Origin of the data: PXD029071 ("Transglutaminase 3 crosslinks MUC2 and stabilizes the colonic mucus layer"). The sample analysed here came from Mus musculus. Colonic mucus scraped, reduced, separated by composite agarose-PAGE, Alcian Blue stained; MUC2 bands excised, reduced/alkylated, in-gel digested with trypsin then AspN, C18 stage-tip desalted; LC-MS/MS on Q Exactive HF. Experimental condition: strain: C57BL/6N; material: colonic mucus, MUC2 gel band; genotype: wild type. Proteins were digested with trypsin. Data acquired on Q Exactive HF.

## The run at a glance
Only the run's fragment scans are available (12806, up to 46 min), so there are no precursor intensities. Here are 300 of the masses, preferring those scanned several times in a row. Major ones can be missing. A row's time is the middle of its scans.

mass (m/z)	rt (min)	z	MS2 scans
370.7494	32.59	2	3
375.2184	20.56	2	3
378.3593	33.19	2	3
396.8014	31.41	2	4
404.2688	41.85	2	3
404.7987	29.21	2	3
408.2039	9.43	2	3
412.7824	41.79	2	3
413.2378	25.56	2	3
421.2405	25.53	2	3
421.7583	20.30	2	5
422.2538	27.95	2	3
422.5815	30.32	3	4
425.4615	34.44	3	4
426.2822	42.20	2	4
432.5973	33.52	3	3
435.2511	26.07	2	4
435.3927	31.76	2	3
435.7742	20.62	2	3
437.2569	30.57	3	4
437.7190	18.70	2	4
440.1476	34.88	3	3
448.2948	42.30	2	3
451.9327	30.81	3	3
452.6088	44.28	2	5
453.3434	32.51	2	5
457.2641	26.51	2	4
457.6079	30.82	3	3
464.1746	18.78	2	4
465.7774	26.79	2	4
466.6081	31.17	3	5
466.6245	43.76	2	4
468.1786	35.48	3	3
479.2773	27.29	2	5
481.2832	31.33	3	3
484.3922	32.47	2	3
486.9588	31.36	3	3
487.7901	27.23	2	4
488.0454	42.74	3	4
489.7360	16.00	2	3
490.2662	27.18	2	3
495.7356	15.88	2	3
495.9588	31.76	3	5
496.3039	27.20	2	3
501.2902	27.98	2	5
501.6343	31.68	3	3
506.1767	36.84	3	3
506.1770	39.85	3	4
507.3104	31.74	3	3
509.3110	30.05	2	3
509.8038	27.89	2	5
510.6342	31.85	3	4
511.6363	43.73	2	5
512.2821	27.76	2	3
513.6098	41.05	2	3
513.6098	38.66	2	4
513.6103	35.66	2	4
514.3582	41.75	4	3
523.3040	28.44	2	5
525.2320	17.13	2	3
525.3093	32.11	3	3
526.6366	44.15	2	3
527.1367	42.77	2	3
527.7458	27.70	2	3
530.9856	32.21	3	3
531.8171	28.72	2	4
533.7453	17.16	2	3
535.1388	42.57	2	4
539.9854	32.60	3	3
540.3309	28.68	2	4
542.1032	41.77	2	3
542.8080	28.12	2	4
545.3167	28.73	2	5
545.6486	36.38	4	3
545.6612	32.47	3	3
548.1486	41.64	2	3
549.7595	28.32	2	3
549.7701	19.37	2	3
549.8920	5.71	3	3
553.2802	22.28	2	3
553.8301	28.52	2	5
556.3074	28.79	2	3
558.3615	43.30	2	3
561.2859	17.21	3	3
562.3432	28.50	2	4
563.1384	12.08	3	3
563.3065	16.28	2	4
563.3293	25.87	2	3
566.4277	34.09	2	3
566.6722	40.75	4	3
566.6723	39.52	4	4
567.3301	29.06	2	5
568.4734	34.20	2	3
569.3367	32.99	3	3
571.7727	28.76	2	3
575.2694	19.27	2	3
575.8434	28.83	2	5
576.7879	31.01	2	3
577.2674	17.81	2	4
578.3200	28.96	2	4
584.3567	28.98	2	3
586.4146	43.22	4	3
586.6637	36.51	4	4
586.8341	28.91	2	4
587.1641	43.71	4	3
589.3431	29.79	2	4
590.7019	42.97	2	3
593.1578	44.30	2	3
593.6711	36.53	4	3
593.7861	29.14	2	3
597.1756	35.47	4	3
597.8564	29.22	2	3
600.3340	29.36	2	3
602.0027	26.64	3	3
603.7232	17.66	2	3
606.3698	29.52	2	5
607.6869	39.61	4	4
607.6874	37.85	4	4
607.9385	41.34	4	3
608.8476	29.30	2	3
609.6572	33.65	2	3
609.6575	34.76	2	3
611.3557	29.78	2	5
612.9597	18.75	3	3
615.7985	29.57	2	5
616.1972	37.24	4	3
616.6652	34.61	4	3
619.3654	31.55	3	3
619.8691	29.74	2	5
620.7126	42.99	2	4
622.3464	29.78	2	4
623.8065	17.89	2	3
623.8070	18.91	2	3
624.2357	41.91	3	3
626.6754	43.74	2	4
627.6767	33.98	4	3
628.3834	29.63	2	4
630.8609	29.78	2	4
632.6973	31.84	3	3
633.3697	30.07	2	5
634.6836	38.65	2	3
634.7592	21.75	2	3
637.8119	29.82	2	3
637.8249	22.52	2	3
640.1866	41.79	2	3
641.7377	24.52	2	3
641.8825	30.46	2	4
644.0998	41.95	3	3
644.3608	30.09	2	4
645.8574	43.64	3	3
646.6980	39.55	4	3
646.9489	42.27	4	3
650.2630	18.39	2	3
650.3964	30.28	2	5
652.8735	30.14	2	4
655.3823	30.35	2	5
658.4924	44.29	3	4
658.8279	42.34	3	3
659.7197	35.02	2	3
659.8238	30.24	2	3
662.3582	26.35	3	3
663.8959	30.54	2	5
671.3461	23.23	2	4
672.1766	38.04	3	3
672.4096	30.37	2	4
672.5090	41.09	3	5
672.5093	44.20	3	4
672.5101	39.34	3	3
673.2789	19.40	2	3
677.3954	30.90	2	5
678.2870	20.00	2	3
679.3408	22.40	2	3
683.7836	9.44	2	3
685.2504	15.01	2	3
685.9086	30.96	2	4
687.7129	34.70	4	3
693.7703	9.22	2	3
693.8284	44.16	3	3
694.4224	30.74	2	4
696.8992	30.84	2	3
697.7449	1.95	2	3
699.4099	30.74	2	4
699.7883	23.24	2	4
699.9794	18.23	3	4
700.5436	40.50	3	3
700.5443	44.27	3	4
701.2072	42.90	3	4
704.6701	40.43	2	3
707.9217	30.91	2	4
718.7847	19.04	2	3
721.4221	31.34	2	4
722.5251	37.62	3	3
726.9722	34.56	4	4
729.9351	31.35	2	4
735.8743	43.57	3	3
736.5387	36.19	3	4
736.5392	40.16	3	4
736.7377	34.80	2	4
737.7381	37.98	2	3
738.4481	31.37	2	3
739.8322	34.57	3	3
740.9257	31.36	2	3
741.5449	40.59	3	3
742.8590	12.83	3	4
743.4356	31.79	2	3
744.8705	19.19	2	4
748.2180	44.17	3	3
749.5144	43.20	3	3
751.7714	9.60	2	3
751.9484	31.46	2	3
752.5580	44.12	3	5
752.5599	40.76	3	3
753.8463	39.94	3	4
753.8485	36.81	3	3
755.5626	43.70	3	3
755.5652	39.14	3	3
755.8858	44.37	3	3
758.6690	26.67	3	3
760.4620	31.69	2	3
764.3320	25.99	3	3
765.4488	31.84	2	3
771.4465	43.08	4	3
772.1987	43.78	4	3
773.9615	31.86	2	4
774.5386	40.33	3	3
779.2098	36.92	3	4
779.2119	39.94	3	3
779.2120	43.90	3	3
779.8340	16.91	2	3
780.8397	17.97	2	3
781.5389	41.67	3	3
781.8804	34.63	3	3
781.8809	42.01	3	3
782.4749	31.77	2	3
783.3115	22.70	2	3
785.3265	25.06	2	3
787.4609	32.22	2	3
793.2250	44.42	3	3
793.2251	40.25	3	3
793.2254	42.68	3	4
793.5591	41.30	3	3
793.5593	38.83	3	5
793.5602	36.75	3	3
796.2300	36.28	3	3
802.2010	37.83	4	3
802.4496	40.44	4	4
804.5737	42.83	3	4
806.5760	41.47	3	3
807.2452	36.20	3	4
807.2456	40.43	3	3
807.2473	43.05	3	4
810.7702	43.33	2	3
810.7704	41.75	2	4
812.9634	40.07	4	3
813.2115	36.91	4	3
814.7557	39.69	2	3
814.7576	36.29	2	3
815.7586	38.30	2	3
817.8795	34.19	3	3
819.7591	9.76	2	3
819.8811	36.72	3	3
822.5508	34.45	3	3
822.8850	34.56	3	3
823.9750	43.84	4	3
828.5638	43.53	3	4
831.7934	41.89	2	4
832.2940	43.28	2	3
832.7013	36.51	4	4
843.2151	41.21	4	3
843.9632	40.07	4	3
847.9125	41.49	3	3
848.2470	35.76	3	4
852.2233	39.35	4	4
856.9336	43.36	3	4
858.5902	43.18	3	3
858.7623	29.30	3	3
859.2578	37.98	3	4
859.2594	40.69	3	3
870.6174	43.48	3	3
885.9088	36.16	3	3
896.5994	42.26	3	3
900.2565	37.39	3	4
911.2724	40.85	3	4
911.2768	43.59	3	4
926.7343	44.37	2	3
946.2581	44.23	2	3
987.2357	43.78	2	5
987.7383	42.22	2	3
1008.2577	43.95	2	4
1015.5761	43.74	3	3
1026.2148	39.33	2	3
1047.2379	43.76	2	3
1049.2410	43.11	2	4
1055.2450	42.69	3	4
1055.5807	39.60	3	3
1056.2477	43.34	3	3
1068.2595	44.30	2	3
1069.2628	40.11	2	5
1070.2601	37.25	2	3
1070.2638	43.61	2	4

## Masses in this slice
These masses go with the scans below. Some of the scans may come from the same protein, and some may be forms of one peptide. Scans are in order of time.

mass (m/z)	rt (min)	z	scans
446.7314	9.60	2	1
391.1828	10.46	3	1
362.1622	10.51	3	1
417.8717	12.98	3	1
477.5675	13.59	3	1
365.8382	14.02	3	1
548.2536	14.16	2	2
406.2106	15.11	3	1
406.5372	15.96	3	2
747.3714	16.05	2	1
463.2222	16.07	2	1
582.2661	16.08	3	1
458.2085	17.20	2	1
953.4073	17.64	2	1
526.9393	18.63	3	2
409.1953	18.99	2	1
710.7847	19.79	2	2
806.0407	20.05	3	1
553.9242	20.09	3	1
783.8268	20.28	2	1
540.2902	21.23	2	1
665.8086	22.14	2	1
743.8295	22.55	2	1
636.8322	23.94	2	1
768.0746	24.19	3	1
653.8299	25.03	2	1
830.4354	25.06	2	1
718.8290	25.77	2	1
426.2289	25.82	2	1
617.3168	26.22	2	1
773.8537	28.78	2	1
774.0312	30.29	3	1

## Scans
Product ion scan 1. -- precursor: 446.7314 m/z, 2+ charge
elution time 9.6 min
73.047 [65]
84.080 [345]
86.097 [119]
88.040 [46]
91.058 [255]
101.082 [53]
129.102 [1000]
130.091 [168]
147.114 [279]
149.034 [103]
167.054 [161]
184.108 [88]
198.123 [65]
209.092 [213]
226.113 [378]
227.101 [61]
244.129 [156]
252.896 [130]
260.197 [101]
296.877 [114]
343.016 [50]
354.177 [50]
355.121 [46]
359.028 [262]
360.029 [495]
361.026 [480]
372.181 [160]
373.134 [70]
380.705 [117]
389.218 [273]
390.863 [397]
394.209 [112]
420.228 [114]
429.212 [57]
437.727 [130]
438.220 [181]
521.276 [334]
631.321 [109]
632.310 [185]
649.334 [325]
Matched peaks:
- 147.11: y1+ +K
- 260.20: y2+ +L
- 420.23: y3+ +C(cam)
- 521.28: y4+ +T
- 649.33: y5+ +Q
- 389.22: y6++ +K
- 244.13: b2+ +DK
- 129.10: y1-H2O+
- 631.32: y5-H2O+
- 632.31: y5-NH3+
- 380.71: y6-NH3++
- 227.10: b2-NH3+
- 354.18: b3-H2O+
- 88.04: a1+
- 437.73: prec-H2O++
- 438.22: prec-NH3++
- 84.08: Imm-K-NH3
- 86.10: Imm-L/I
Best candidate: DKQTC(cam)LK
Match probability: 0.99
Next best: none

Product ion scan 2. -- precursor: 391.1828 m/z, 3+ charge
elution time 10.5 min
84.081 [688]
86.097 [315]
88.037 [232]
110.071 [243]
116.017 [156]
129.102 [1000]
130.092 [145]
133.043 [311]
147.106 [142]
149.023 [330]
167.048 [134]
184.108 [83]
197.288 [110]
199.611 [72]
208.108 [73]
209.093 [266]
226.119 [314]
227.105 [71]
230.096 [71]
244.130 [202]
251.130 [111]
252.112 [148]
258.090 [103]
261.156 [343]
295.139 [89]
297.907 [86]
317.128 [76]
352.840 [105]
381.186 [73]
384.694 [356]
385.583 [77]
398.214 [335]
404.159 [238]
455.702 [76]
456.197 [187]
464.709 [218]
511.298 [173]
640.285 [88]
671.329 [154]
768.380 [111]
Matched peaks:
- 261.16: y2+ +NK
- 398.21: y3+ +H
- 199.61: y3++
- 511.30: y4+ +I
- 671.33: y5+ +C(cam)
- 768.38: y6+ +P
- 384.69: y6++
- 464.71: y7++ +C(cam)
- 352.84: y8+++ +K
- 244.13: b2+ +DK
- 404.16: b3+ +C(cam)
- 456.20: b7++
- 129.10: y1-H2O+
- 381.19: y3-NH3+
- 226.12: b2-H2O+
- 227.11: b2-NH3+
- 230.10: int(C(cam)P-CO)
- 258.09: int(C(cam)P)
- 84.08: Imm-K-NH3
- 86.10: Imm-L/I
- 110.07: Imm-H
- 133.04: Imm-C(cam)
Best candidate: DKC(cam)PC(cam)IHNK
Match probability: 0.99
Next best: none

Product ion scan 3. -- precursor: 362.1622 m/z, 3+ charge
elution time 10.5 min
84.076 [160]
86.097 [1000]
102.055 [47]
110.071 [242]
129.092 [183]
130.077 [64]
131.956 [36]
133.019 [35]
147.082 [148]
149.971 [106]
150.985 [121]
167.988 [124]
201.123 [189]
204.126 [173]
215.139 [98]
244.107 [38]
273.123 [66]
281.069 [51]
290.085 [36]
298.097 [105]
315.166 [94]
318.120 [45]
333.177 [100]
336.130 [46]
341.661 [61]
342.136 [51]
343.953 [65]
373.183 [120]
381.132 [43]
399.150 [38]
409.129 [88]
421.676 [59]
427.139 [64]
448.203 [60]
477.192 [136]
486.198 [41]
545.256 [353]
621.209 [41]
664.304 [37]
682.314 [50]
Matched peaks:
- 333.18: y3+ +EGK
- 448.20: y4+ +D
- 545.26: y5+ +P
- 682.31: y6+ +H
- 341.66: y6++
- 421.68: y7++ +C(cam)
- 486.20: y8++ +E
- 315.17: y3-H2O+
- 664.30: y6-H2O+
- 477.19: y8-H2O++
- 215.14: a2+
- 298.10: int(C(cam)H)
- 399.15: int(PDEG)
- 409.13: int(EC(cam)H-H2O)
- 427.14: int(EC(cam)H)
- 86.10: Imm-L/I
- 102.06: Imm-E
- 110.07: Imm-H
Best candidate: IEC(cam)HPDEGK
Match probability: 0.99
Next best: none

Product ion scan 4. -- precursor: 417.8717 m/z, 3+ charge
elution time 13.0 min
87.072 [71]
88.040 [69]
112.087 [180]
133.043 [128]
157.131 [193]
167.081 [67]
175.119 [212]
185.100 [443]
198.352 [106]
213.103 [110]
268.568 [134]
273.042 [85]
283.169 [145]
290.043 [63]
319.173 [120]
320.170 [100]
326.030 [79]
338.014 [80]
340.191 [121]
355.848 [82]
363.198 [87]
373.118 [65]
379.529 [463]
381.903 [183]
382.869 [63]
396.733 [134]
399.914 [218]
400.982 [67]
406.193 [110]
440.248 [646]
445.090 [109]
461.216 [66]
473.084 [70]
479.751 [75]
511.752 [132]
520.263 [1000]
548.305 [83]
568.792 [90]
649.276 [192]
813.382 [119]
Matched peaks:
- 175.12: y1+ +R
- 283.17: y4++ +PHR
- 340.19: y5++ +N
- 396.73: y6++ +L
- 440.25: y7++ +S
- 520.26: y8++ +C(cam)
- 568.79: y9++ +P
- 379.53: y9+++
- 373.12: b3+ +DPC(cam)
- 548.31: y4-NH3+
- 511.75: y8-NH3++
- 88.04: a1+
- 112.09: Imm-R-NH3
- 133.04: Imm-C(cam)
Best candidate: DPC(cam)SLNPHRR
Match probability: 0.99
Next best: none

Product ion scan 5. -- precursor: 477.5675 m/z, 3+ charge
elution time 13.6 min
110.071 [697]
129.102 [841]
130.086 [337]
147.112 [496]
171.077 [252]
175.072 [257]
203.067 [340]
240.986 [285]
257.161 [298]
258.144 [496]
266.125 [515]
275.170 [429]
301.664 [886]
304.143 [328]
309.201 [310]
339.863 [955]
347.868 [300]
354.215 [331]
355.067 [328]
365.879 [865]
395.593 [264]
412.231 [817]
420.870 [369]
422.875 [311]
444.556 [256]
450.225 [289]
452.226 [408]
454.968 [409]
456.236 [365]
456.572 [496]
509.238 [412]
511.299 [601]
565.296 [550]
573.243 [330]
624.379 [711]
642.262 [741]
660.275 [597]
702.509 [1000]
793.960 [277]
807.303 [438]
Matched peaks:
- 147.11: y1+ +K
- 275.17: y2+ +Q
- 412.23: y3+ +H
- 511.30: y4+ +V
- 624.38: y5+ +L
- 304.14: b2+ +RM(ox)
- 573.24: b5+ +PDG
- 660.28: b6+ +S
- 807.30: b7+ +M(ox)
- 129.10: y1-H2O+
- 130.09: y1-NH3+
- 257.16: y2-H2O+
- 258.14: y2-NH3+
- 452.23: b4-CH4SO+
- 642.26: b6-H2O+
- 456.24: prec-CH4SO+++
- 110.07: Imm-H
- 456.57: prec-CH4SO+++ isotope
Best candidate: RM(ox)PDGSM(ox)LVHQK
Match probability: 0.99
Next best: none

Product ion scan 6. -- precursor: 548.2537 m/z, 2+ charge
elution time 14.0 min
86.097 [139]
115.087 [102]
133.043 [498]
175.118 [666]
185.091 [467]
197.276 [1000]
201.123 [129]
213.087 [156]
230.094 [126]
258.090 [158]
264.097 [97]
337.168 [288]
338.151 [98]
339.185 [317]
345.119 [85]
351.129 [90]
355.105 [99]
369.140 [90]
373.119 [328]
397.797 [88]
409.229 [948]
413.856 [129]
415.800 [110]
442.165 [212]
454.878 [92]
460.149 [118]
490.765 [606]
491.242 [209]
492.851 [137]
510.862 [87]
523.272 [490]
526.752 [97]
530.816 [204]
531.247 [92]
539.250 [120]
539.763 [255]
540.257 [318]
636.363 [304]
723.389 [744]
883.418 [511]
Matched peaks:
- 175.12: y1+ +R
- 409.23: y3+ +PH
- 523.27: y4+ +N
- 636.36: y5+ +L
- 723.39: y6+ +S
- 883.42: y7+ +C(cam)
- 213.09: b2+ +DP
- 373.12: b3+ +C(cam)
- 460.15: b4+ +S
- 355.11: b3-H2O+
- 185.09: a2+
- 345.12: a3+
- 539.25: prec-H2O++
- 201.12: int(SL)
- 230.09: int(PC(cam)-CO)
- 258.09: int(PC(cam))
- 86.10: Imm-L/I
- 133.04: Imm-C(cam)
Best candidate: DPC(cam)SLNPHR
Match probability: 0.99
Next best: none

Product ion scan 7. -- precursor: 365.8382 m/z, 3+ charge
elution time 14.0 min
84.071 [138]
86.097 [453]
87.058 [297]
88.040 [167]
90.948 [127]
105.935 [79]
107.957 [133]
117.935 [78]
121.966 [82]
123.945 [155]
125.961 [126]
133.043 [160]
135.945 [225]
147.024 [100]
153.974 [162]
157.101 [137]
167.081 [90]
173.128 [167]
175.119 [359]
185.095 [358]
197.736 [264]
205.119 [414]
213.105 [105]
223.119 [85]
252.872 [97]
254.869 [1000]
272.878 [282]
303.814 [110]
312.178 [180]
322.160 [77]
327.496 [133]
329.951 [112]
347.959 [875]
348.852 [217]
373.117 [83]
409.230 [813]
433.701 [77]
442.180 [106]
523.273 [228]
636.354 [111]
Same neutral mass as scan 6, in a different charge state and at about the same time. The peaks in common include that scan's b3+, y1+, y3+, y4+ and y5+.
Matched peaks:
- 175.12: y1+ +R
- 312.18: y2+ +H
- 409.23: y3+ +P
- 205.12: y3++
- 523.27: y4+ +N
- 636.35: y5+ +L
- 327.50: y8+++ +PC(cam)S
- 373.12: b3+ +DPC(cam)
- 433.70: y7-NH3++
- 88.04: a1+
- 86.10: Imm-L/I
- 133.04: Imm-C(cam)
Best candidate: DPC(cam)SLNPHR
Match probability: 0.99
Next best: none

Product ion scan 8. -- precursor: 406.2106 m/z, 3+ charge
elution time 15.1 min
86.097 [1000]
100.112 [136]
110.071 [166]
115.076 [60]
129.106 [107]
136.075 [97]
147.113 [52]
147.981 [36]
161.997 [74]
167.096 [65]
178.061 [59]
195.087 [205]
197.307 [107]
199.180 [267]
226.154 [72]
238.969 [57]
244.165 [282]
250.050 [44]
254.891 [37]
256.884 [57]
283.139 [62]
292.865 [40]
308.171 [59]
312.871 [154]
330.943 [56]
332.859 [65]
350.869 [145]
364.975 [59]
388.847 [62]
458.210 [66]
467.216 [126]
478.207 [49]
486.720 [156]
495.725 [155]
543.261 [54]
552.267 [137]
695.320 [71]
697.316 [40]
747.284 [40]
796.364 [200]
Matched peaks:
- 147.11: y1+ +K
- 244.17: y2+ +P
- 695.32: y5+ +C(cam)QY
- 796.36: y6+ +T
- 467.22: y7++ +H
- 495.73: y8++ +G
- 552.27: y9++ +I
- 226.15: y2-H2O+
- 458.21: y7-H2O++
- 486.72: y8-H2O++
- 543.26: y9-H2O++
- 199.18: a2+
- 195.09: int(GH)
- 308.17: int(IGH)
- 86.10: Imm-L/I
- 110.07: Imm-H
- 136.08: Imm-Y
Best candidate: LIGHTC(cam)QYPK
Match probability: 0.99
Next best: none

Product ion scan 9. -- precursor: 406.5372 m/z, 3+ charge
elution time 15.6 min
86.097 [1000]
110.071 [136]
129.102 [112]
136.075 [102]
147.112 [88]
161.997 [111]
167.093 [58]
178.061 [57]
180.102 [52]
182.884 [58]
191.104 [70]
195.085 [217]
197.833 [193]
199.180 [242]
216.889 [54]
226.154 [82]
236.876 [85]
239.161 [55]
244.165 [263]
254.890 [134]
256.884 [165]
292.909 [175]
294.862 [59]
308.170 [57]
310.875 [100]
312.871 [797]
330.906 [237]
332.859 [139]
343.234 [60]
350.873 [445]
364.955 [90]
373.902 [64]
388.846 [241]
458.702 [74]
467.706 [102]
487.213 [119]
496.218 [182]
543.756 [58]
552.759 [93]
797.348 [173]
Against scan 8, the neutral mass is about 0.98 Da heavier. The peaks in common include scan 8's y1+ and y2+. Moved by the same mass, divided by the ion's charge: that scan's y6+ to 797.35, y7++ to 467.71, y8++ to 496.22, y9++ to 552.76.
Matched peaks:
- 147.11: y1+ +K
- 244.17: y2+ +P
- 797.35: y6+
- 467.71: y7++ +H
- 496.22: y8++ +G
- 552.76: y9++ +I
- 129.10: y1-H2O+
- 226.15: y2-H2O+
- 458.70: y7-H2O++
- 487.21: y8-H2O++
- 543.76: y9-H2O++
- 199.18: a2+
- 308.17: int(IGH)
- 86.10: Imm-L/I
- 110.07: Imm-H
- 136.08: Imm-Y
Best candidate: LIGHTC(cam)Q(deam)YPK
Match probability: 0.95
Next best: none

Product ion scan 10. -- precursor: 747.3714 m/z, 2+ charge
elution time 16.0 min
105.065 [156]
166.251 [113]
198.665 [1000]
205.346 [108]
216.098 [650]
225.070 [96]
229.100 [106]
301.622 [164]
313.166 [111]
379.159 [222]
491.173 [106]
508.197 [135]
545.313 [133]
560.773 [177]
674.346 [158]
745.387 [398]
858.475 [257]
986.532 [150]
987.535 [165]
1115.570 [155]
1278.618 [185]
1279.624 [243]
Matched peaks:
- 545.31: y4+
- 674.35: y5+ +E
- 745.39: y6+ +A
- 858.48: y7+ +L
- 986.53: y8+ +Q
- 1115.57: y9+ +E
- 1278.62: y10+ +Y
- 216.10: b2+ +SQ
- 379.16: b3+ +Y
- 508.20: b4+ +E
- 491.17: b4-NH3+
- 987.54: y8+ isotope
- 1279.62: y10+ isotope
Best candidate: SQYEQLAEQNRK
Match probability: 0.99
Next best: none

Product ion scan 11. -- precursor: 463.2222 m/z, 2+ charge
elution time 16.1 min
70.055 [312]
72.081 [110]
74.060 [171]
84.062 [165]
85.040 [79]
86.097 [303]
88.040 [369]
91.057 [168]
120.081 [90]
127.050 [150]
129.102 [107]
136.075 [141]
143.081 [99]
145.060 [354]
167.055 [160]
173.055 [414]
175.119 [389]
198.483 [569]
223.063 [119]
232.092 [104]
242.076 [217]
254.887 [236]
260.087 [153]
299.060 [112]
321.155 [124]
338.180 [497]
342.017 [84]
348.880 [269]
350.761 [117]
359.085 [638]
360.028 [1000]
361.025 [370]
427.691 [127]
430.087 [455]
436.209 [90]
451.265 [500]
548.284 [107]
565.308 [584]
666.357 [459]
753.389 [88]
Matched peaks:
- 175.12: y1+ +R
- 338.18: y2+ +Y
- 451.27: y3+ +L
- 565.31: y4+ +N
- 666.36: y5+ +T
- 753.39: y6+ +S
- 173.06: b2+ +DG
- 260.09: b3+ +S
- 321.16: y2-NH3+
- 548.28: y4-NH3+
- 242.08: b3-H2O+
- 88.04: a1+
- 145.06: a2+
- 232.09: a3+
- 74.06: Imm-T
- 86.10: Imm-L/I
- 136.08: Imm-Y
Best candidate: DGSTNLYR
Match probability: 0.99
Next best: none

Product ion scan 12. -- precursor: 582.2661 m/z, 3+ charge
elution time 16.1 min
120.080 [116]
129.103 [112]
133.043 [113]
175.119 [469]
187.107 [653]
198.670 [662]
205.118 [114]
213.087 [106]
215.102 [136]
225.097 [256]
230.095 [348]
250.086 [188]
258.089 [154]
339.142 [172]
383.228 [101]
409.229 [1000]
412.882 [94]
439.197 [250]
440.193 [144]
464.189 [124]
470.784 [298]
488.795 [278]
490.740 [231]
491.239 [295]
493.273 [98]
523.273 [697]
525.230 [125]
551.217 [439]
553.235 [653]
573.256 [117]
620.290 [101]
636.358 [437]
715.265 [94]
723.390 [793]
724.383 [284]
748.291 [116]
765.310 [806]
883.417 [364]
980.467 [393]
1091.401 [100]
Relative to scan 6, this peptide measures about 649.28 Da heavier. The peaks in common include that scan's y1+, y3+, y4+, y5+, y6+ and y7+.
Matched peaks:
- 175.12: y1+ +R
- 409.23: y3+ +PH
- 205.12: y3++
- 523.27: y4+ +N
- 636.36: y5+ +L
- 723.39: y6+ +S
- 883.42: y7+ +C(cam)
- 980.47: y8+ +P
- 490.74: y8++
- 215.10: b2+ +DV
- 439.20: b4+ +SH
- 553.24: b5+ +N
- 765.31: b7+ +PD
- 748.29: b7-NH3+
- 187.11: a2+
- 213.09: int(PD)
- 225.10: int(SH)
- 230.10: int(PC(cam)-CO)
- 258.09: int(PC(cam))
- 339.14: int(SHN)
- 464.19: int(HNPD)
- 133.04: Imm-C(cam)
Best candidate: DVSHNPDPC(cam)SLNPHR
Match probability: 0.99
Next best: none

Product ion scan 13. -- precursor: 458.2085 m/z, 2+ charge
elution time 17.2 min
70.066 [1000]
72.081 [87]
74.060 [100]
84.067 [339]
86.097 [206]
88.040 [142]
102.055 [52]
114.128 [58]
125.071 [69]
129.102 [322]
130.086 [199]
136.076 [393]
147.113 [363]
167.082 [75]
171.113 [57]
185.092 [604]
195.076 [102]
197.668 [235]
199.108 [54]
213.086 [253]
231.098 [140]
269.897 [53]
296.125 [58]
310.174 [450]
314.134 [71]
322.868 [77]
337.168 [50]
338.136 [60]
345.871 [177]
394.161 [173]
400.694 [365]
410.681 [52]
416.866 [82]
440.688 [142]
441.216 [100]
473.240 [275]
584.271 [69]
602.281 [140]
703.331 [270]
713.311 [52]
Matched peaks:
- 147.11: y1+ +K
- 310.17: y2+ +Y
- 473.24: y3+ +Y
- 602.28: y4+ +E
- 703.33: y5+ +T
- 400.69: y6++ +P
- 213.09: b2+ +DP
- 314.13: b3+ +T
- 129.10: y1-H2O+
- 130.09: y1-NH3+
- 584.27: y4-H2O+
- 195.08: b2-H2O+
- 296.13: b3-H2O+
- 88.04: a1+
- 185.09: a2+
- 171.11: int(PT-CO)
- 199.11: int(PT)
- 231.10: int(TE)
- 394.16: int(TEY)
- 70.07: Imm-P
- 74.06: Imm-T
- 102.06: Imm-E
- 136.08: Imm-Y
Best candidate: DPTEYYK
Match probability: 0.99
Next best: none

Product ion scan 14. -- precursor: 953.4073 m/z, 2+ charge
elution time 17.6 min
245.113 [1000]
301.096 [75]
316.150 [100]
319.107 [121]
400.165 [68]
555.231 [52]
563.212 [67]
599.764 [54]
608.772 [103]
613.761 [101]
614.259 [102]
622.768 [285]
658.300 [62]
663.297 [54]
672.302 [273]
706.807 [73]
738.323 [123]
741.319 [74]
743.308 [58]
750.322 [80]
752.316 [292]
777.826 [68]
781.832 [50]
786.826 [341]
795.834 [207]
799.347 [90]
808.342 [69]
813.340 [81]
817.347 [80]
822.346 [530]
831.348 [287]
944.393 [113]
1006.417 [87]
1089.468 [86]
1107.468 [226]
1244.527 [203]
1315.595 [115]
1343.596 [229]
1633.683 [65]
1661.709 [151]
Matched peaks:
- 245.11: y2+ +PE
- 316.15: y3+ +A
- 563.21: y5+ +C(cam)S
- 799.35: y7+ +HV
- 1006.42: b9+
- 1107.47: b10+ +T
- 1244.53: b11+ +H
- 622.77: b11++
- 1343.60: b12+ +V
- 672.30: b12++
- 752.32: b13++ +C(cam)
- 795.83: b14++ +S
- 1661.71: b15+ +A
- 831.35: b15++
- 1089.47: b10-H2O+
- 613.76: b11-H2O++
- 614.26: b11-NH3++
- 663.30: b12-H2O++
- 743.31: b13-H2O++
- 786.83: b14-H2O++
- 822.35: b15-H2O++
- 1315.60: a12+
- 944.39: prec-H2O++
- 301.10: int(C(cam)SA-H2O)
- 319.11: int(C(cam)SA)
Best candidate: ENGGDRETFTHVC(cam)SAPE
Match probability: 0.90
Next best: none

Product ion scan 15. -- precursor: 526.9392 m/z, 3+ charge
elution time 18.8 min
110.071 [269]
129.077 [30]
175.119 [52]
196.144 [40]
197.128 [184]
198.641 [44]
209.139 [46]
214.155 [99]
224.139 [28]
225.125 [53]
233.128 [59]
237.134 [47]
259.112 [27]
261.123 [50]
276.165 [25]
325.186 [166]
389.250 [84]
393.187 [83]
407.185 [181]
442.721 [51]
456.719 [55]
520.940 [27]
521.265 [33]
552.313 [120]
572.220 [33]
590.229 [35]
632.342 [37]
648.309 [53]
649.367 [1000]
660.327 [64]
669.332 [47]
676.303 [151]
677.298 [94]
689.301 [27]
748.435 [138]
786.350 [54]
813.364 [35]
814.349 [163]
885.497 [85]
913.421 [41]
Matched peaks:
- 175.12: y1+ +R
- 276.17: y2+ +T
- 389.25: y3+ +I
- 552.31: y4+ +Y
- 649.37: y5+ +P
- 325.19: y5++
- 748.44: y6+ +V
- 885.50: y7+ +H
- 669.33: y11++
- 632.34: y5-NH3+
- 660.33: y11-H2O++
- 224.14: b2-H2O+
- 225.13: b2-NH3+
- 676.30: b6-H2O+
- 813.36: b7-H2O+
- 814.35: b7-NH3+
- 407.19: b7-H2O++
- 913.42: b8-NH3+
- 456.72: b8-H2O++
- 214.16: a2+
- 520.94: prec-H2O+++
- 521.27: prec-NH3+++
- 197.13: int(VP)
- 209.14: int(HV-CO)
- 233.13: int(PY-CO)
- 237.13: int(HV)
- 261.12: int(PY)
- 110.07: Imm-H
Best candidate: QLEEGHHVPYITR
Match probability: 0.99
Next best: none

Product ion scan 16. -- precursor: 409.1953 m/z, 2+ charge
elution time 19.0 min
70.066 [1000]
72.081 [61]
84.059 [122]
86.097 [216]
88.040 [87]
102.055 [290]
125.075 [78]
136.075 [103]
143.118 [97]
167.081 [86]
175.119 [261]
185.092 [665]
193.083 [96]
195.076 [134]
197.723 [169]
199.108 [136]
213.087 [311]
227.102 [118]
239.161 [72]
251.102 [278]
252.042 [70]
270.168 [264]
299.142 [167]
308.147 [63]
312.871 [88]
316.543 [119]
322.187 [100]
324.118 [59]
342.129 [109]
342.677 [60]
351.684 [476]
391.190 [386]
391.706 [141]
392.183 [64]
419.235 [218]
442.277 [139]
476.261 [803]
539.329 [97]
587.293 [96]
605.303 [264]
Matched peaks:
- 175.12: y1+ +R
- 322.19: y2+ +F
- 419.24: y3+ +P
- 476.26: y4+ +G
- 605.30: y5+ +E
- 351.68: y6++ +P
- 213.09: b2+ +DP
- 342.13: b3+ +E
- 587.29: y5-H2O+
- 342.68: y6-H2O++
- 195.08: b2-H2O+
- 324.12: b3-H2O+
- 88.04: a1+
- 185.09: a2+
- 199.11: int(PE-CO)
- 227.10: int(PE)
- 70.07: Imm-P
- 102.06: Imm-E
Best candidate: DPEGPFR
Match probability: 0.99
Next best: none

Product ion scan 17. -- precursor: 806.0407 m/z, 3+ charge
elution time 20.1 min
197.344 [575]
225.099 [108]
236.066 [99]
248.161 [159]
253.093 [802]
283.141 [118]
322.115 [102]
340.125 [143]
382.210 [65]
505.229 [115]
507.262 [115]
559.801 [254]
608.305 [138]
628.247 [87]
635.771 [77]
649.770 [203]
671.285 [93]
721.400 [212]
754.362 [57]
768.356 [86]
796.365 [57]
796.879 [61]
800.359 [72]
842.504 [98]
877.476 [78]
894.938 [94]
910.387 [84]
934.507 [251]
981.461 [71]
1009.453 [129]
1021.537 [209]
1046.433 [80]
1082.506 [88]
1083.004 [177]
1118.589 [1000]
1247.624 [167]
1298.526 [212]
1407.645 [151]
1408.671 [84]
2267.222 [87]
Matched peaks:
- 248.16: y2+ +TK
- 507.26: y4+ +C(cam)V
- 608.31: y5+ +T
- 721.40: y6+ +L
- 877.48: y8+ +GV
- 934.51: y9+ +G
- 1021.54: y10+ +S
- 1118.59: y11+ +P
- 559.80: y11++
- 1247.62: y12+ +E
- 1407.65: y13+ +C(cam)
- 894.94: y17++
- 1082.51: y20++ +SC(cam)K
- 253.09: b2+ +DH
- 340.13: b3+ +S
- 628.25: b5+ +C(cam)K
- 910.39: b8+ +PGQ
- 1009.45: b9+ +V
- 505.23: b9++
- 1298.53: b11+ +C(cam)E
- 649.77: b11++
- 322.12: b3-H2O+
- 225.10: a2+
- 981.46: a9+
- 800.36: prec-NH3+++
- 283.14: int(PGQ)
- 382.21: int(PGQV)
- 671.29: int(PGQVC(cam)E)
- 1083.00: y20++ isotope
Best candidate: DHSC(cam)KPGQVC(cam)EPSGGVLTC(cam)VTK
Match probability: 0.99
Next best: none

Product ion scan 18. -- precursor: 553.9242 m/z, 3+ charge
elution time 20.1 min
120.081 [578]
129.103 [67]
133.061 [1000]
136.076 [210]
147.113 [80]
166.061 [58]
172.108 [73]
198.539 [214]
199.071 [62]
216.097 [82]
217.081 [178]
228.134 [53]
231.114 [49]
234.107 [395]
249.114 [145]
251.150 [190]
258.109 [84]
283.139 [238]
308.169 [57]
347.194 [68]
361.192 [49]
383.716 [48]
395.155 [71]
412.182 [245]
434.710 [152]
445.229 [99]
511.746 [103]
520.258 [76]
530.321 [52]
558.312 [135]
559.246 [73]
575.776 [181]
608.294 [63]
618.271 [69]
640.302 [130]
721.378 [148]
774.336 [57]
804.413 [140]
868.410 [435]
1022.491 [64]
Matched peaks:
- 133.06: y1+ +N
- 234.11: y2+ +T
- 251.15: b2+ +LH
- 308.17: b3+ +G
- 445.23: b4+ +H
- 558.31: b5+ +L
- 721.38: b6+ +Y
- 361.19: b6++
- 868.41: b7+ +M(ox)
- 434.71: b7++
- 1022.49: b9+ +PG
- 511.75: b9++
- 575.78: b10++ +Q
- 640.30: b11++ +E
- 216.10: y2-H2O+
- 217.08: y2-NH3+
- 774.34: y7-H2O+
- 804.41: b7-CH4SO+
- 530.32: a5+
- 258.11: int(QE)
- 283.14: int(PGQ)
- 412.18: int(PGQE)
- 120.08: Imm-F
- 136.08: Imm-Y
Best candidate: LHGHLYM(ox)PGQEFTN
Match probability: 0.99
Next best: none

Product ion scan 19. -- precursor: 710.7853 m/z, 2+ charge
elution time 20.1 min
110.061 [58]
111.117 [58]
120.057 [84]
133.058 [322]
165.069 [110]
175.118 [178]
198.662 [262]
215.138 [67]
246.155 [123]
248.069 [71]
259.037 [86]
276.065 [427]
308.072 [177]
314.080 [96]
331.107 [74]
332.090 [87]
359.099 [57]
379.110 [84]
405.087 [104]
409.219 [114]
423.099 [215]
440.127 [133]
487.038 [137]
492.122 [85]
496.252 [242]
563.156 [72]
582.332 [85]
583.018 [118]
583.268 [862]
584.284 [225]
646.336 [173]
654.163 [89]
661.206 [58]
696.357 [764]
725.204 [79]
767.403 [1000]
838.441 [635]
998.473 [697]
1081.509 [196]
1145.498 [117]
Matched peaks:
- 175.12: y1+ +R
- 246.16: y2+ +A
- 409.22: y3+ +Y
- 496.25: y4+ +S
- 696.36: y6+ +LS
- 767.40: y7+ +A
- 838.44: y8+ +A
- 998.47: y9+ +C(cam)
- 1145.50: y10+ +M(ox)
- 276.07: b2+ +DC(cam)
- 423.10: b3+ +M(ox)
- 654.16: b5+ +C(cam)A
- 725.20: b6+ +A
- 1081.51: y10-CH4SO+
- 359.10: b3-CH4SO+
- 405.09: b3-H2O+
- 661.21: b6-CH4SO+
- 248.07: a2+
- 308.07: int(C(cam)M(ox))
- 379.11: int(M(ox)C(cam)A)
Best candidate: DC(cam)M(ox)C(cam)AALSSYAR
Match probability: 0.99
Next best: none

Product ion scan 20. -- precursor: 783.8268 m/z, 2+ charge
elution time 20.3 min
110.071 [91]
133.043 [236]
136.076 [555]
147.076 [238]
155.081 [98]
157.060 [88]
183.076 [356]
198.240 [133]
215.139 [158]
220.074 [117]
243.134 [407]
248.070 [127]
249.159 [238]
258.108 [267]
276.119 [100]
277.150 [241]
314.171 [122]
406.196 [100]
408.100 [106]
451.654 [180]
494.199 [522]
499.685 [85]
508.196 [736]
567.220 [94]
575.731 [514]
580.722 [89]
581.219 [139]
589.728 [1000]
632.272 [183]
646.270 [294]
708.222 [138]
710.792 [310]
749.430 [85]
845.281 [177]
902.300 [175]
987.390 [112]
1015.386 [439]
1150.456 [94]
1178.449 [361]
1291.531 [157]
Matched peaks:
- 147.08: y2+ +AG
- 276.12: y3+ +E
- 248.07: b2+ +C(cam)S
- 408.10: b3+ +C(cam)
- 708.22: b5+ +YH
- 845.28: b6+ +H
- 902.30: b7+ +G
- 451.65: b7++
- 1015.39: b8+ +L
- 508.20: b8++
- 1178.45: b9+ +Y
- 589.73: b9++
- 1291.53: b10+ +L
- 646.27: b10++
- 710.79: b11++ +E
- 258.11: y3-H2O+
- 580.72: b9-H2O++
- 133.04: a1+
- 220.07: a2+
- 987.39: a8+
- 1150.46: a9+
- 215.14: int(LE-CO)
- 243.13: int(LE)
- 314.17: int(LEA)
- 406.20: int(YLE)
- 110.07: Imm-H
- 136.08: Imm-Y
Best candidate: C(cam)SC(cam)YHHGLYLEAG
Match probability: 0.99
Next best: none

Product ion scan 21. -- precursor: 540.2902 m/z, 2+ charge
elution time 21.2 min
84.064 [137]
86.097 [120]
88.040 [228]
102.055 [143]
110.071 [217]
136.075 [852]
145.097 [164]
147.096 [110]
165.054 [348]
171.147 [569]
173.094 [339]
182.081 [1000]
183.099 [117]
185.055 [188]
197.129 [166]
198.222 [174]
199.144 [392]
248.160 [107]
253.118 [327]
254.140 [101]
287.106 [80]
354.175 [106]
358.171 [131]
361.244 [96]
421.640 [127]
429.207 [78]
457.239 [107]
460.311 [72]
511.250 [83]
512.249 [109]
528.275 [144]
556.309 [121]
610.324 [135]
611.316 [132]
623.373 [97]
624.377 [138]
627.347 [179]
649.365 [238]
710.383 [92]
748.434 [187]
Matched peaks:
- 649.37: y5+
- 748.43: y6+ +V
- 528.28: b5+
- 86.10: Imm-L/I
- 110.07: Imm-H
- 136.08: Imm-Y
Best candidate: GHHVPYITR
Match probability: 0.45
Next best: none

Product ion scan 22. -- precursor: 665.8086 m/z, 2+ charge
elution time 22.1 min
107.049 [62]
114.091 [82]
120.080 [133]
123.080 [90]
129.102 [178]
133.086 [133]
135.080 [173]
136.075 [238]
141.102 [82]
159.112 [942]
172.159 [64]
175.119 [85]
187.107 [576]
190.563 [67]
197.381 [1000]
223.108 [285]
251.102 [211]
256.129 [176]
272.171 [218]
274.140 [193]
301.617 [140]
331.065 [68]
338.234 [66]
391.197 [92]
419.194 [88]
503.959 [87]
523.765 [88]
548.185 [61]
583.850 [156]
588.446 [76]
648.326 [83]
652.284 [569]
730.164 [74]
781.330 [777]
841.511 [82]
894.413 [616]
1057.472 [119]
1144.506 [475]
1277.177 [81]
Matched peaks:
- 175.12: y1+ +R
- 272.17: y2+ +P
- 652.28: y5+ +GC(cam)Y
- 781.33: y6+ +E
- 894.41: y7+ +L
- 1057.47: y8+ +Y
- 1144.51: y9+ +S
- 187.11: b2+ +SV
- 274.14: b3+ +S
- 256.13: b3-H2O+
- 419.19: b4-H2O+
- 159.11: a2+
- 223.11: int(SY-CO)
- 251.10: int(SY)
- 136.08: Imm-Y
Best candidate: SVSYLEGC(cam)YPR
Match probability: 0.99
Next best: none

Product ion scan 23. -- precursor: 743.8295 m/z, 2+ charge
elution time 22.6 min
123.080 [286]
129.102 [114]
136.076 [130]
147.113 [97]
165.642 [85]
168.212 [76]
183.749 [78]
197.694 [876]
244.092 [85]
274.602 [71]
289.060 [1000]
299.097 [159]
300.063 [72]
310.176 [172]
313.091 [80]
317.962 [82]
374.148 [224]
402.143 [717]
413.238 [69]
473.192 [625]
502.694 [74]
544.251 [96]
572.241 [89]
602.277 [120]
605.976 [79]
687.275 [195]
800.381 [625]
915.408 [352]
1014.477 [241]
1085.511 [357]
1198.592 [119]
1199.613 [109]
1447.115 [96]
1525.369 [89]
Relative to scan 13, this peptide measures about 571.24 Da heavier. Shared peaks include scan 13's y1+, y2+ and y4+.
Matched peaks:
- 147.11: y1+ +K
- 310.18: y2+ +Y
- 602.28: y4+ +EY
- 800.38: y6+ +PT
- 915.41: y7+ +D
- 1014.48: y8+ +V
- 1085.51: y9+ +A
- 1198.59: y10+ +L
- 289.06: b2+ +C(triox)H
- 402.14: b3+ +L
- 572.24: b5+ +AV
- 687.28: b6+ +D
- 129.10: y1-H2O+
- 374.15: a3+
- 544.25: a5+
- 136.08: Imm-Y
Best candidate: C(triox)HLAVDPTEYYK
Match probability: 0.90
Next best: none

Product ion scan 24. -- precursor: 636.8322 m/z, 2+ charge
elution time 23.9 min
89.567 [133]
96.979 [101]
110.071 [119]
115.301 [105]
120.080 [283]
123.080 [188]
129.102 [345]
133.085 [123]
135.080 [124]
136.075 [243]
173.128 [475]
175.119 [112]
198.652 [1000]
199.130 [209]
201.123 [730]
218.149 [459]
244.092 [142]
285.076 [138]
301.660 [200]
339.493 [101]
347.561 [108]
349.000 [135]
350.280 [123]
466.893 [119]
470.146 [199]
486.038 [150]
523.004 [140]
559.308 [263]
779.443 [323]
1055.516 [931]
Matched peaks: no assignments
Best candidate: none found

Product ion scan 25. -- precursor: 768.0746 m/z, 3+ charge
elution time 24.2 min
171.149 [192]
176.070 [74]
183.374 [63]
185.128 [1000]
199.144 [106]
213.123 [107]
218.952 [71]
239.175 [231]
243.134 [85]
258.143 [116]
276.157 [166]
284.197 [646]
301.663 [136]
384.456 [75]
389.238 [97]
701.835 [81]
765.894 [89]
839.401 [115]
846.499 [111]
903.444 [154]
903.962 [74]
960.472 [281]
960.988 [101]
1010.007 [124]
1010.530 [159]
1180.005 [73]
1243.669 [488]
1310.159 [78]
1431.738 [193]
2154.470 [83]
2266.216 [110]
Matched peaks:
- 276.16: y2+ +EK
- 389.24: y3+ +I
- 846.50: y8+
- 1243.67: y11+ +PHY
- 1431.74: y13+ +ST
- 903.44: y17++
- 960.47: y18++ +N
- 1010.01: y19++ +V
- 185.13: b2+ +LA
- 284.20: b3+ +V
- 258.14: y2-H2O+
- 171.15: int(VV-CO)
- 199.14: int(VV)
- 243.13: int(IE)
Best candidate: LAVVNGAM(ox)VSTPHYSSGLLIEK
Match probability: 0.90
Next best: none

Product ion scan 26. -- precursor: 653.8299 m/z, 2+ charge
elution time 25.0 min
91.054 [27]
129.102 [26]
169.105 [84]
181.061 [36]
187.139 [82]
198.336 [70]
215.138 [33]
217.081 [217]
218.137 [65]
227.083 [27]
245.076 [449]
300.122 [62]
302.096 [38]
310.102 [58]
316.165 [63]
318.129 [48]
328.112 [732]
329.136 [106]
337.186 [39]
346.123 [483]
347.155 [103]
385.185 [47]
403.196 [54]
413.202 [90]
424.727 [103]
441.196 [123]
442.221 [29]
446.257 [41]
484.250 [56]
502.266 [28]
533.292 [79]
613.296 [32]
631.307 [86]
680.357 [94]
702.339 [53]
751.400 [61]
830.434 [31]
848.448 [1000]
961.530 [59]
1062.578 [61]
Matched peaks:
- 446.26: y4+
- 533.29: y5+ +S
- 680.36: y6+ +F
- 751.40: y7+ +A
- 848.45: y8+ +P
- 424.73: y8++
- 961.53: y9+ +L
- 1062.58: y10+ +T
- 245.08: b2+ +DE
- 346.12: b3+ +T
- 129.10: y1-H2O+
- 830.43: y8-H2O+
- 328.11: b3-H2O+
- 441.20: b4-H2O+
- 217.08: a2+
- 318.13: a3+
- 215.14: int(TL)
- 316.17: int(PAF)
- 403.20: int(PAFS)
- 502.27: int(PAFSV)
- 631.31: int(PAFSVE)
Best candidate: DETLPAFSVEAK
Match probability: 0.99
Next best: none

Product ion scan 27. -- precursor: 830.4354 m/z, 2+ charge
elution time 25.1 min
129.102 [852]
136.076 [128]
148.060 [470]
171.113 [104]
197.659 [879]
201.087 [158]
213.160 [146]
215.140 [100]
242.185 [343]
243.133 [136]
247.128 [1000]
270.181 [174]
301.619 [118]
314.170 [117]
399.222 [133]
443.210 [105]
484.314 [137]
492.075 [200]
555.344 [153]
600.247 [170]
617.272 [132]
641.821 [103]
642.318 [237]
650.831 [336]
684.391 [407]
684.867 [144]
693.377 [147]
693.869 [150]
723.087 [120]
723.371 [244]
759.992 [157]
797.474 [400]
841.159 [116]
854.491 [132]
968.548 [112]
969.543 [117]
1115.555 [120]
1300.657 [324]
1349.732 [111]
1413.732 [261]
Matched peaks:
- 148.06: y1+ +E
- 247.13: y2+ +V
- 242.19: b2+ +LK
- 484.31: b4+ +LE
- 555.34: b5+ +A
- 684.39: b6+ +E
- 797.47: b7+ +L
- 854.49: b8+ +G
- 968.55: b9+ +N
- 1115.56: b10+ +M(ox)
- 1300.66: b12+ +QG
- 650.83: b12++
- 1413.73: b13+ +L
- 399.22: y4-H2O+
- 641.82: b12-H2O++
- 642.32: b12-NH3++
- 1349.73: b13-CH4SO+
- 171.11: int(LG)
- 201.09: int(EA)
- 213.16: int(LV)
- 215.14: int(LE-CO)
- 243.13: int(LE)
- 270.18: int(GLV)
- 314.17: int(LEA)
- 443.21: int(LEAE)
- 969.54: b9+ isotope
Best candidate: LKLEAELGNM(ox)QGLVE
Match probability: 0.99
Next best: none

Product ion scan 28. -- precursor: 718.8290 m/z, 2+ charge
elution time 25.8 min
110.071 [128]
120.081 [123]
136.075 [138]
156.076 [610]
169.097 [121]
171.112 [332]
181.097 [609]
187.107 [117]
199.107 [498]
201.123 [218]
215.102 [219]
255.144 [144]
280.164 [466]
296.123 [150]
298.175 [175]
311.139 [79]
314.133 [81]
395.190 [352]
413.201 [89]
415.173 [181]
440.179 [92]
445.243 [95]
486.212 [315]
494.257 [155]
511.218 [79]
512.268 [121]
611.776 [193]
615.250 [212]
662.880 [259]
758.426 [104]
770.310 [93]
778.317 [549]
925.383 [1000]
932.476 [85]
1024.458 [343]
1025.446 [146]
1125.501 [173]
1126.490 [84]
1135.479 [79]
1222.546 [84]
Matched peaks:
- 156.08: y1+ +H
- 255.14: y2+ +V
- 415.17: y3+ +C(cam)
- 486.21: y4+ +A
- 615.25: y5+ +E
- 778.32: y6+ +Y
- 925.38: y7+ +F
- 1024.46: y8+ +V
- 1125.50: y9+ +T
- 1222.55: y10+ +P
- 611.78: y10++
- 215.10: b2+ +VD
- 413.20: b4+ +PT
- 512.27: b5+ +V
- 395.19: b4-H2O+
- 494.26: b5-H2O+
- 187.11: a2+
- 171.11: int(PT-CO)
- 181.10: int(PT-H2O)
- 199.11: int(PT)
- 201.12: int(TV)
- 280.16: int(PTV-H2O)
- 296.12: int(DPT-H2O)
- 298.18: int(PTV)
- 311.14: int(FY)
- 314.13: int(DPT)
- 440.18: int(FYE)
- 445.24: int(PTVF)
- 511.22: int(FYEA)
- 110.07: Imm-H
- 120.08: Imm-F
- 136.08: Imm-Y
Best candidate: VDPTVFYEAC(cam)VH
Match probability: 0.99
Next best: none

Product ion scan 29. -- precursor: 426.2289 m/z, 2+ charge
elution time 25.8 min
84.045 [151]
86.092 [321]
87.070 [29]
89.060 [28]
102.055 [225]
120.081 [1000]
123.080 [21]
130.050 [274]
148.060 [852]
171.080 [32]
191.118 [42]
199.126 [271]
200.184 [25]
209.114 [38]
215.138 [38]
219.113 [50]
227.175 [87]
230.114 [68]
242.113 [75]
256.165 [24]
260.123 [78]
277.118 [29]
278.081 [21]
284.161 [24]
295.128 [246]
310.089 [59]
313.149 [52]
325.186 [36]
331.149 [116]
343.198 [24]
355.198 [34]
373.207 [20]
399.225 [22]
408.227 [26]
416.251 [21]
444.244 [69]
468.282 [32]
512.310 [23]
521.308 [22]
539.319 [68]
Matched peaks:
- 148.06: y1+ +E
- 295.13: y2+ +F
- 227.18: b2+ +LL
- 130.05: y1-H2O+
- 277.12: y2-H2O+
- 468.28: b5-H2O+
- 539.32: b6-H2O+
- 191.12: int(AF-CO)
- 215.14: int(LT)
- 219.11: int(AF)
- 230.11: int(SAA)
- 242.11: int(TSA-H2O)
- 260.12: int(TSA)
- 373.21: int(LTSA)
- 84.05: Imm-E-H2O
- 102.06: Imm-E
- 120.08: Imm-F
Best candidate: LLTSAAFE
Match probability: 0.40
Next best: none

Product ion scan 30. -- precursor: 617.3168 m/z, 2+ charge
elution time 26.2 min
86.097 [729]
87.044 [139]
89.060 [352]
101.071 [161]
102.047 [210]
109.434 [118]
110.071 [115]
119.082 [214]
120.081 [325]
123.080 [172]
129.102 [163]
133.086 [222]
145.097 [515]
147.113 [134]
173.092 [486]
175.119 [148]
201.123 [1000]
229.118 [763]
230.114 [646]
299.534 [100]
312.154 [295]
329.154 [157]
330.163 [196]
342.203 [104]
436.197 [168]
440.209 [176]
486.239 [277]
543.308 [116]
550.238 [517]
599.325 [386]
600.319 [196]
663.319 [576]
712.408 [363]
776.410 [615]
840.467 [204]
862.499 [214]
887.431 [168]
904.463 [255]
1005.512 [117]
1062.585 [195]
Matched peaks:
- 175.12: y1+ +R
- 436.20: y3+ +NM(ox)
- 550.24: y4+ +N
- 663.32: y5+ +L
- 776.41: y6+ +L
- 904.46: y7+ +Q
- 1005.51: y8+ +T
- 229.12: b2+ +DL
- 330.16: b3+ +T
- 486.24: y4-CH4SO+
- 599.33: y5-CH4SO+
- 712.41: y6-CH4SO+
- 840.47: y7-CH4SO+
- 887.43: y7-NH3+
- 312.15: b3-H2O+
- 440.21: b4-H2O+
- 201.12: a2+
- 230.11: int(TQ)
- 86.10: Imm-L/I
- 101.07: Imm-Q
Best candidate: DLTQLLNNM(ox)R
Match probability: 0.99
Next best: none

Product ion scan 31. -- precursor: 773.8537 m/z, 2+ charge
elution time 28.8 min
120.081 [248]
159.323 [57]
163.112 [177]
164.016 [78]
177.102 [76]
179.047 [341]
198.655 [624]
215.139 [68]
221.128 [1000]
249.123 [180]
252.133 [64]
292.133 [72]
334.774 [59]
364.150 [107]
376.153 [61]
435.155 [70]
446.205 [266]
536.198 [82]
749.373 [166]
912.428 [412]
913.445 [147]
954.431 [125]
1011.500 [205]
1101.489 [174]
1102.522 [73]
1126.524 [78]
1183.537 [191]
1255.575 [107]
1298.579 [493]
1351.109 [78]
Matched peaks:
- 179.05: y1+ +C(cam)
- 292.13: y2+ +L
- 446.21: y4+ +PG
- 749.37: y6+ +RF
- 912.43: y7+ +Y
- 1011.50: y8+ +V
- 1126.52: y9+ +D
- 1183.54: y10+ +G
- 1298.58: y11+ +D
- 249.12: b2+ +TF
- 364.15: b3+ +D
- 536.20: b5+ +GD
- 954.43: b8+ +VYR
- 1101.49: b9+ +F
- 1255.58: b11+ +PG
- 221.13: a2+
- 120.08: Imm-F
Best candidate: TFDGDVYRFPGLC(cam)
Match probability: 0.99
Next best: none

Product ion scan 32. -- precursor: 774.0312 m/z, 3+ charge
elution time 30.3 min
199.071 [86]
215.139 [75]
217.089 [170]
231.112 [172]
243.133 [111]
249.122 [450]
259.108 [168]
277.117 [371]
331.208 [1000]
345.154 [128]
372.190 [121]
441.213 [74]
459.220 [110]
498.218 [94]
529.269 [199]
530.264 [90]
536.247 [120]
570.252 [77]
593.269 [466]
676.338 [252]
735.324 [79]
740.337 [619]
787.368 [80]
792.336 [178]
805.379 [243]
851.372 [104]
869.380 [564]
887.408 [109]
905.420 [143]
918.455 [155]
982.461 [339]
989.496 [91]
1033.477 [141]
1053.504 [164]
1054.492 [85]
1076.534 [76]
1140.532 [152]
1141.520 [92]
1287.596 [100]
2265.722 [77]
Matched peaks:
- 536.25: y4+
- 593.27: y5+ +G
- 740.34: y6+ +F
- 869.38: y7+ +E
- 982.46: y8+ +I
- 1053.50: y9+ +A
- 1140.53: y10+ +S
- 1287.60: y11+ +F
- 277.12: b2+ +EF
- 735.32: b6+
- 792.34: b7+ +G
- 905.42: b8+ +I
- 1033.48: b9+ +Q
- 529.27: y5-CH4SO+
- 676.34: y6-CH4SO+
- 805.38: y7-CH4SO+
- 851.37: y7-H2O+
- 989.50: y9-CH4SO+
- 1076.53: y10-CH4SO+
- 259.11: b2-H2O+
- 372.19: b3-H2O+
- 459.22: b4-H2O+
- 887.41: b8-H2O+
- 249.12: a2+
- 215.14: int(IE-CO)
- 243.13: int(IE)
Best candidate: EFLSEEGIQFSAIEFGNM(ox)QK
Match probability: 0.99
Next best: none

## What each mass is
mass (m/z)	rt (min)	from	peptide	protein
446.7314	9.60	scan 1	DKQTC(cam)LK	Muc2
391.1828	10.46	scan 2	DKC(cam)PC(cam)IHNK	Muc2
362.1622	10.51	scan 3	IEC(cam)HPDEGK	Muc2
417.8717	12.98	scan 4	DPC(cam)SLNPHRR	Muc2
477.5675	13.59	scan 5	RM(ox)PDGSM(ox)LVHQK	Fcgbp
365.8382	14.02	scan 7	DPC(cam)SLNPHR	Muc2
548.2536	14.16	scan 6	DPC(cam)SLNPHR	Muc2
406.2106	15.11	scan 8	LIGHTC(cam)QYPK	Muc2
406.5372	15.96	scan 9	LIGHTC(cam)Q(deam)YPK	Muc2
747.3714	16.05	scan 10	SQYEQLAEQNRK	KRT10 of Homo sapiens (or a close relative), a contaminant
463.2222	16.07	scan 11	DGSTNLYR	Reg4
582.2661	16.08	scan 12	DVSHNPDPC(cam)SLNPHR	Muc2
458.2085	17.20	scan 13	DPTEYYK	Muc2
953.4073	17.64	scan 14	ENGGDRETFTHVC(cam)SAPE	Muc2
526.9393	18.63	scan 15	QLEEGHHVPYITR	Muc2
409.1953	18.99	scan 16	DPEGPFR	Fcgbp
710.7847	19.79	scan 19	DC(cam)M(ox)C(cam)AALSSYAR	Muc2
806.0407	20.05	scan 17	DHSC(cam)KPGQVC(cam)EPSGGVLTC(cam)VTK	Fcgbp
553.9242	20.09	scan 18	LHGHLYM(ox)PGQEFTN	Muc2
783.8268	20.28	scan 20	C(cam)SC(cam)YHHGLYLEAG	Muc2
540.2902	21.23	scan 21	GHHVPYITR (only a guess)	Muc2, if the peptide is right
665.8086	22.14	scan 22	SVSYLEGC(cam)YPR	Muc2
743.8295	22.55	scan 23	C(triox)HLAVDPTEYYK	Muc2
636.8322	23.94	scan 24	unknown	-
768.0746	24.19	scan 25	LAVVNGAM(ox)VSTPHYSSGLLIEK	Muc2
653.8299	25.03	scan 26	DETLPAFSVEAK	Fcgbp
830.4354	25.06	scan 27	LKLEAELGNM(ox)QGLVE	Krt8 (or a close relative)
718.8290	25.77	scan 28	VDPTVFYEAC(cam)VH	Muc2
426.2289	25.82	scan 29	LLTSAAFE (only a guess)	Muc2, if the peptide is right
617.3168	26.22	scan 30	DLTQLLNNM(ox)R	KRT10 of Homo sapiens (or a close relative), a contaminant
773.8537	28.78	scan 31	TFDGDVYRFPGLC(cam)	Muc2
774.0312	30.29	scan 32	EFLSEEGIQFSAIEFGNM(ox)QK	Muc2

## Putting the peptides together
- Scans 1, 2, 3, 4, 6, 7, 8, 9, 12, 13, 14, 15, 18, 19, 20, 22, 23, 25, 28, 31 and 32: 19 peptides of Mucin-2 (Muc2, Q80Z19). These scans cover residues 44-56, 106-127, 177-196, 353-366, 437-443, 599-610, 624-635, 716-728, 752-761, 816-824, 938-950, 1027-1042, 1064-1075, 1154-1164, 1217-1225 and 1312-1328 of its 4576 residues. Scans 21 and 29 may belong here too.
- Scans 5, 16, 17 and 26: 4 peptides of Mucin-2 (Fcgbp, E9Q9C6). These scans cover residues 89-100, 654-660, 1201-1222 and 2510-2521 of its 2583 residues.
- Scans 10 and 30: 2 peptides of Keratin, type I cytoskeletal 10 (KRT10, P13645, Homo sapiens), a common contaminant. These scans cover residues 313-334 of its 584 residues.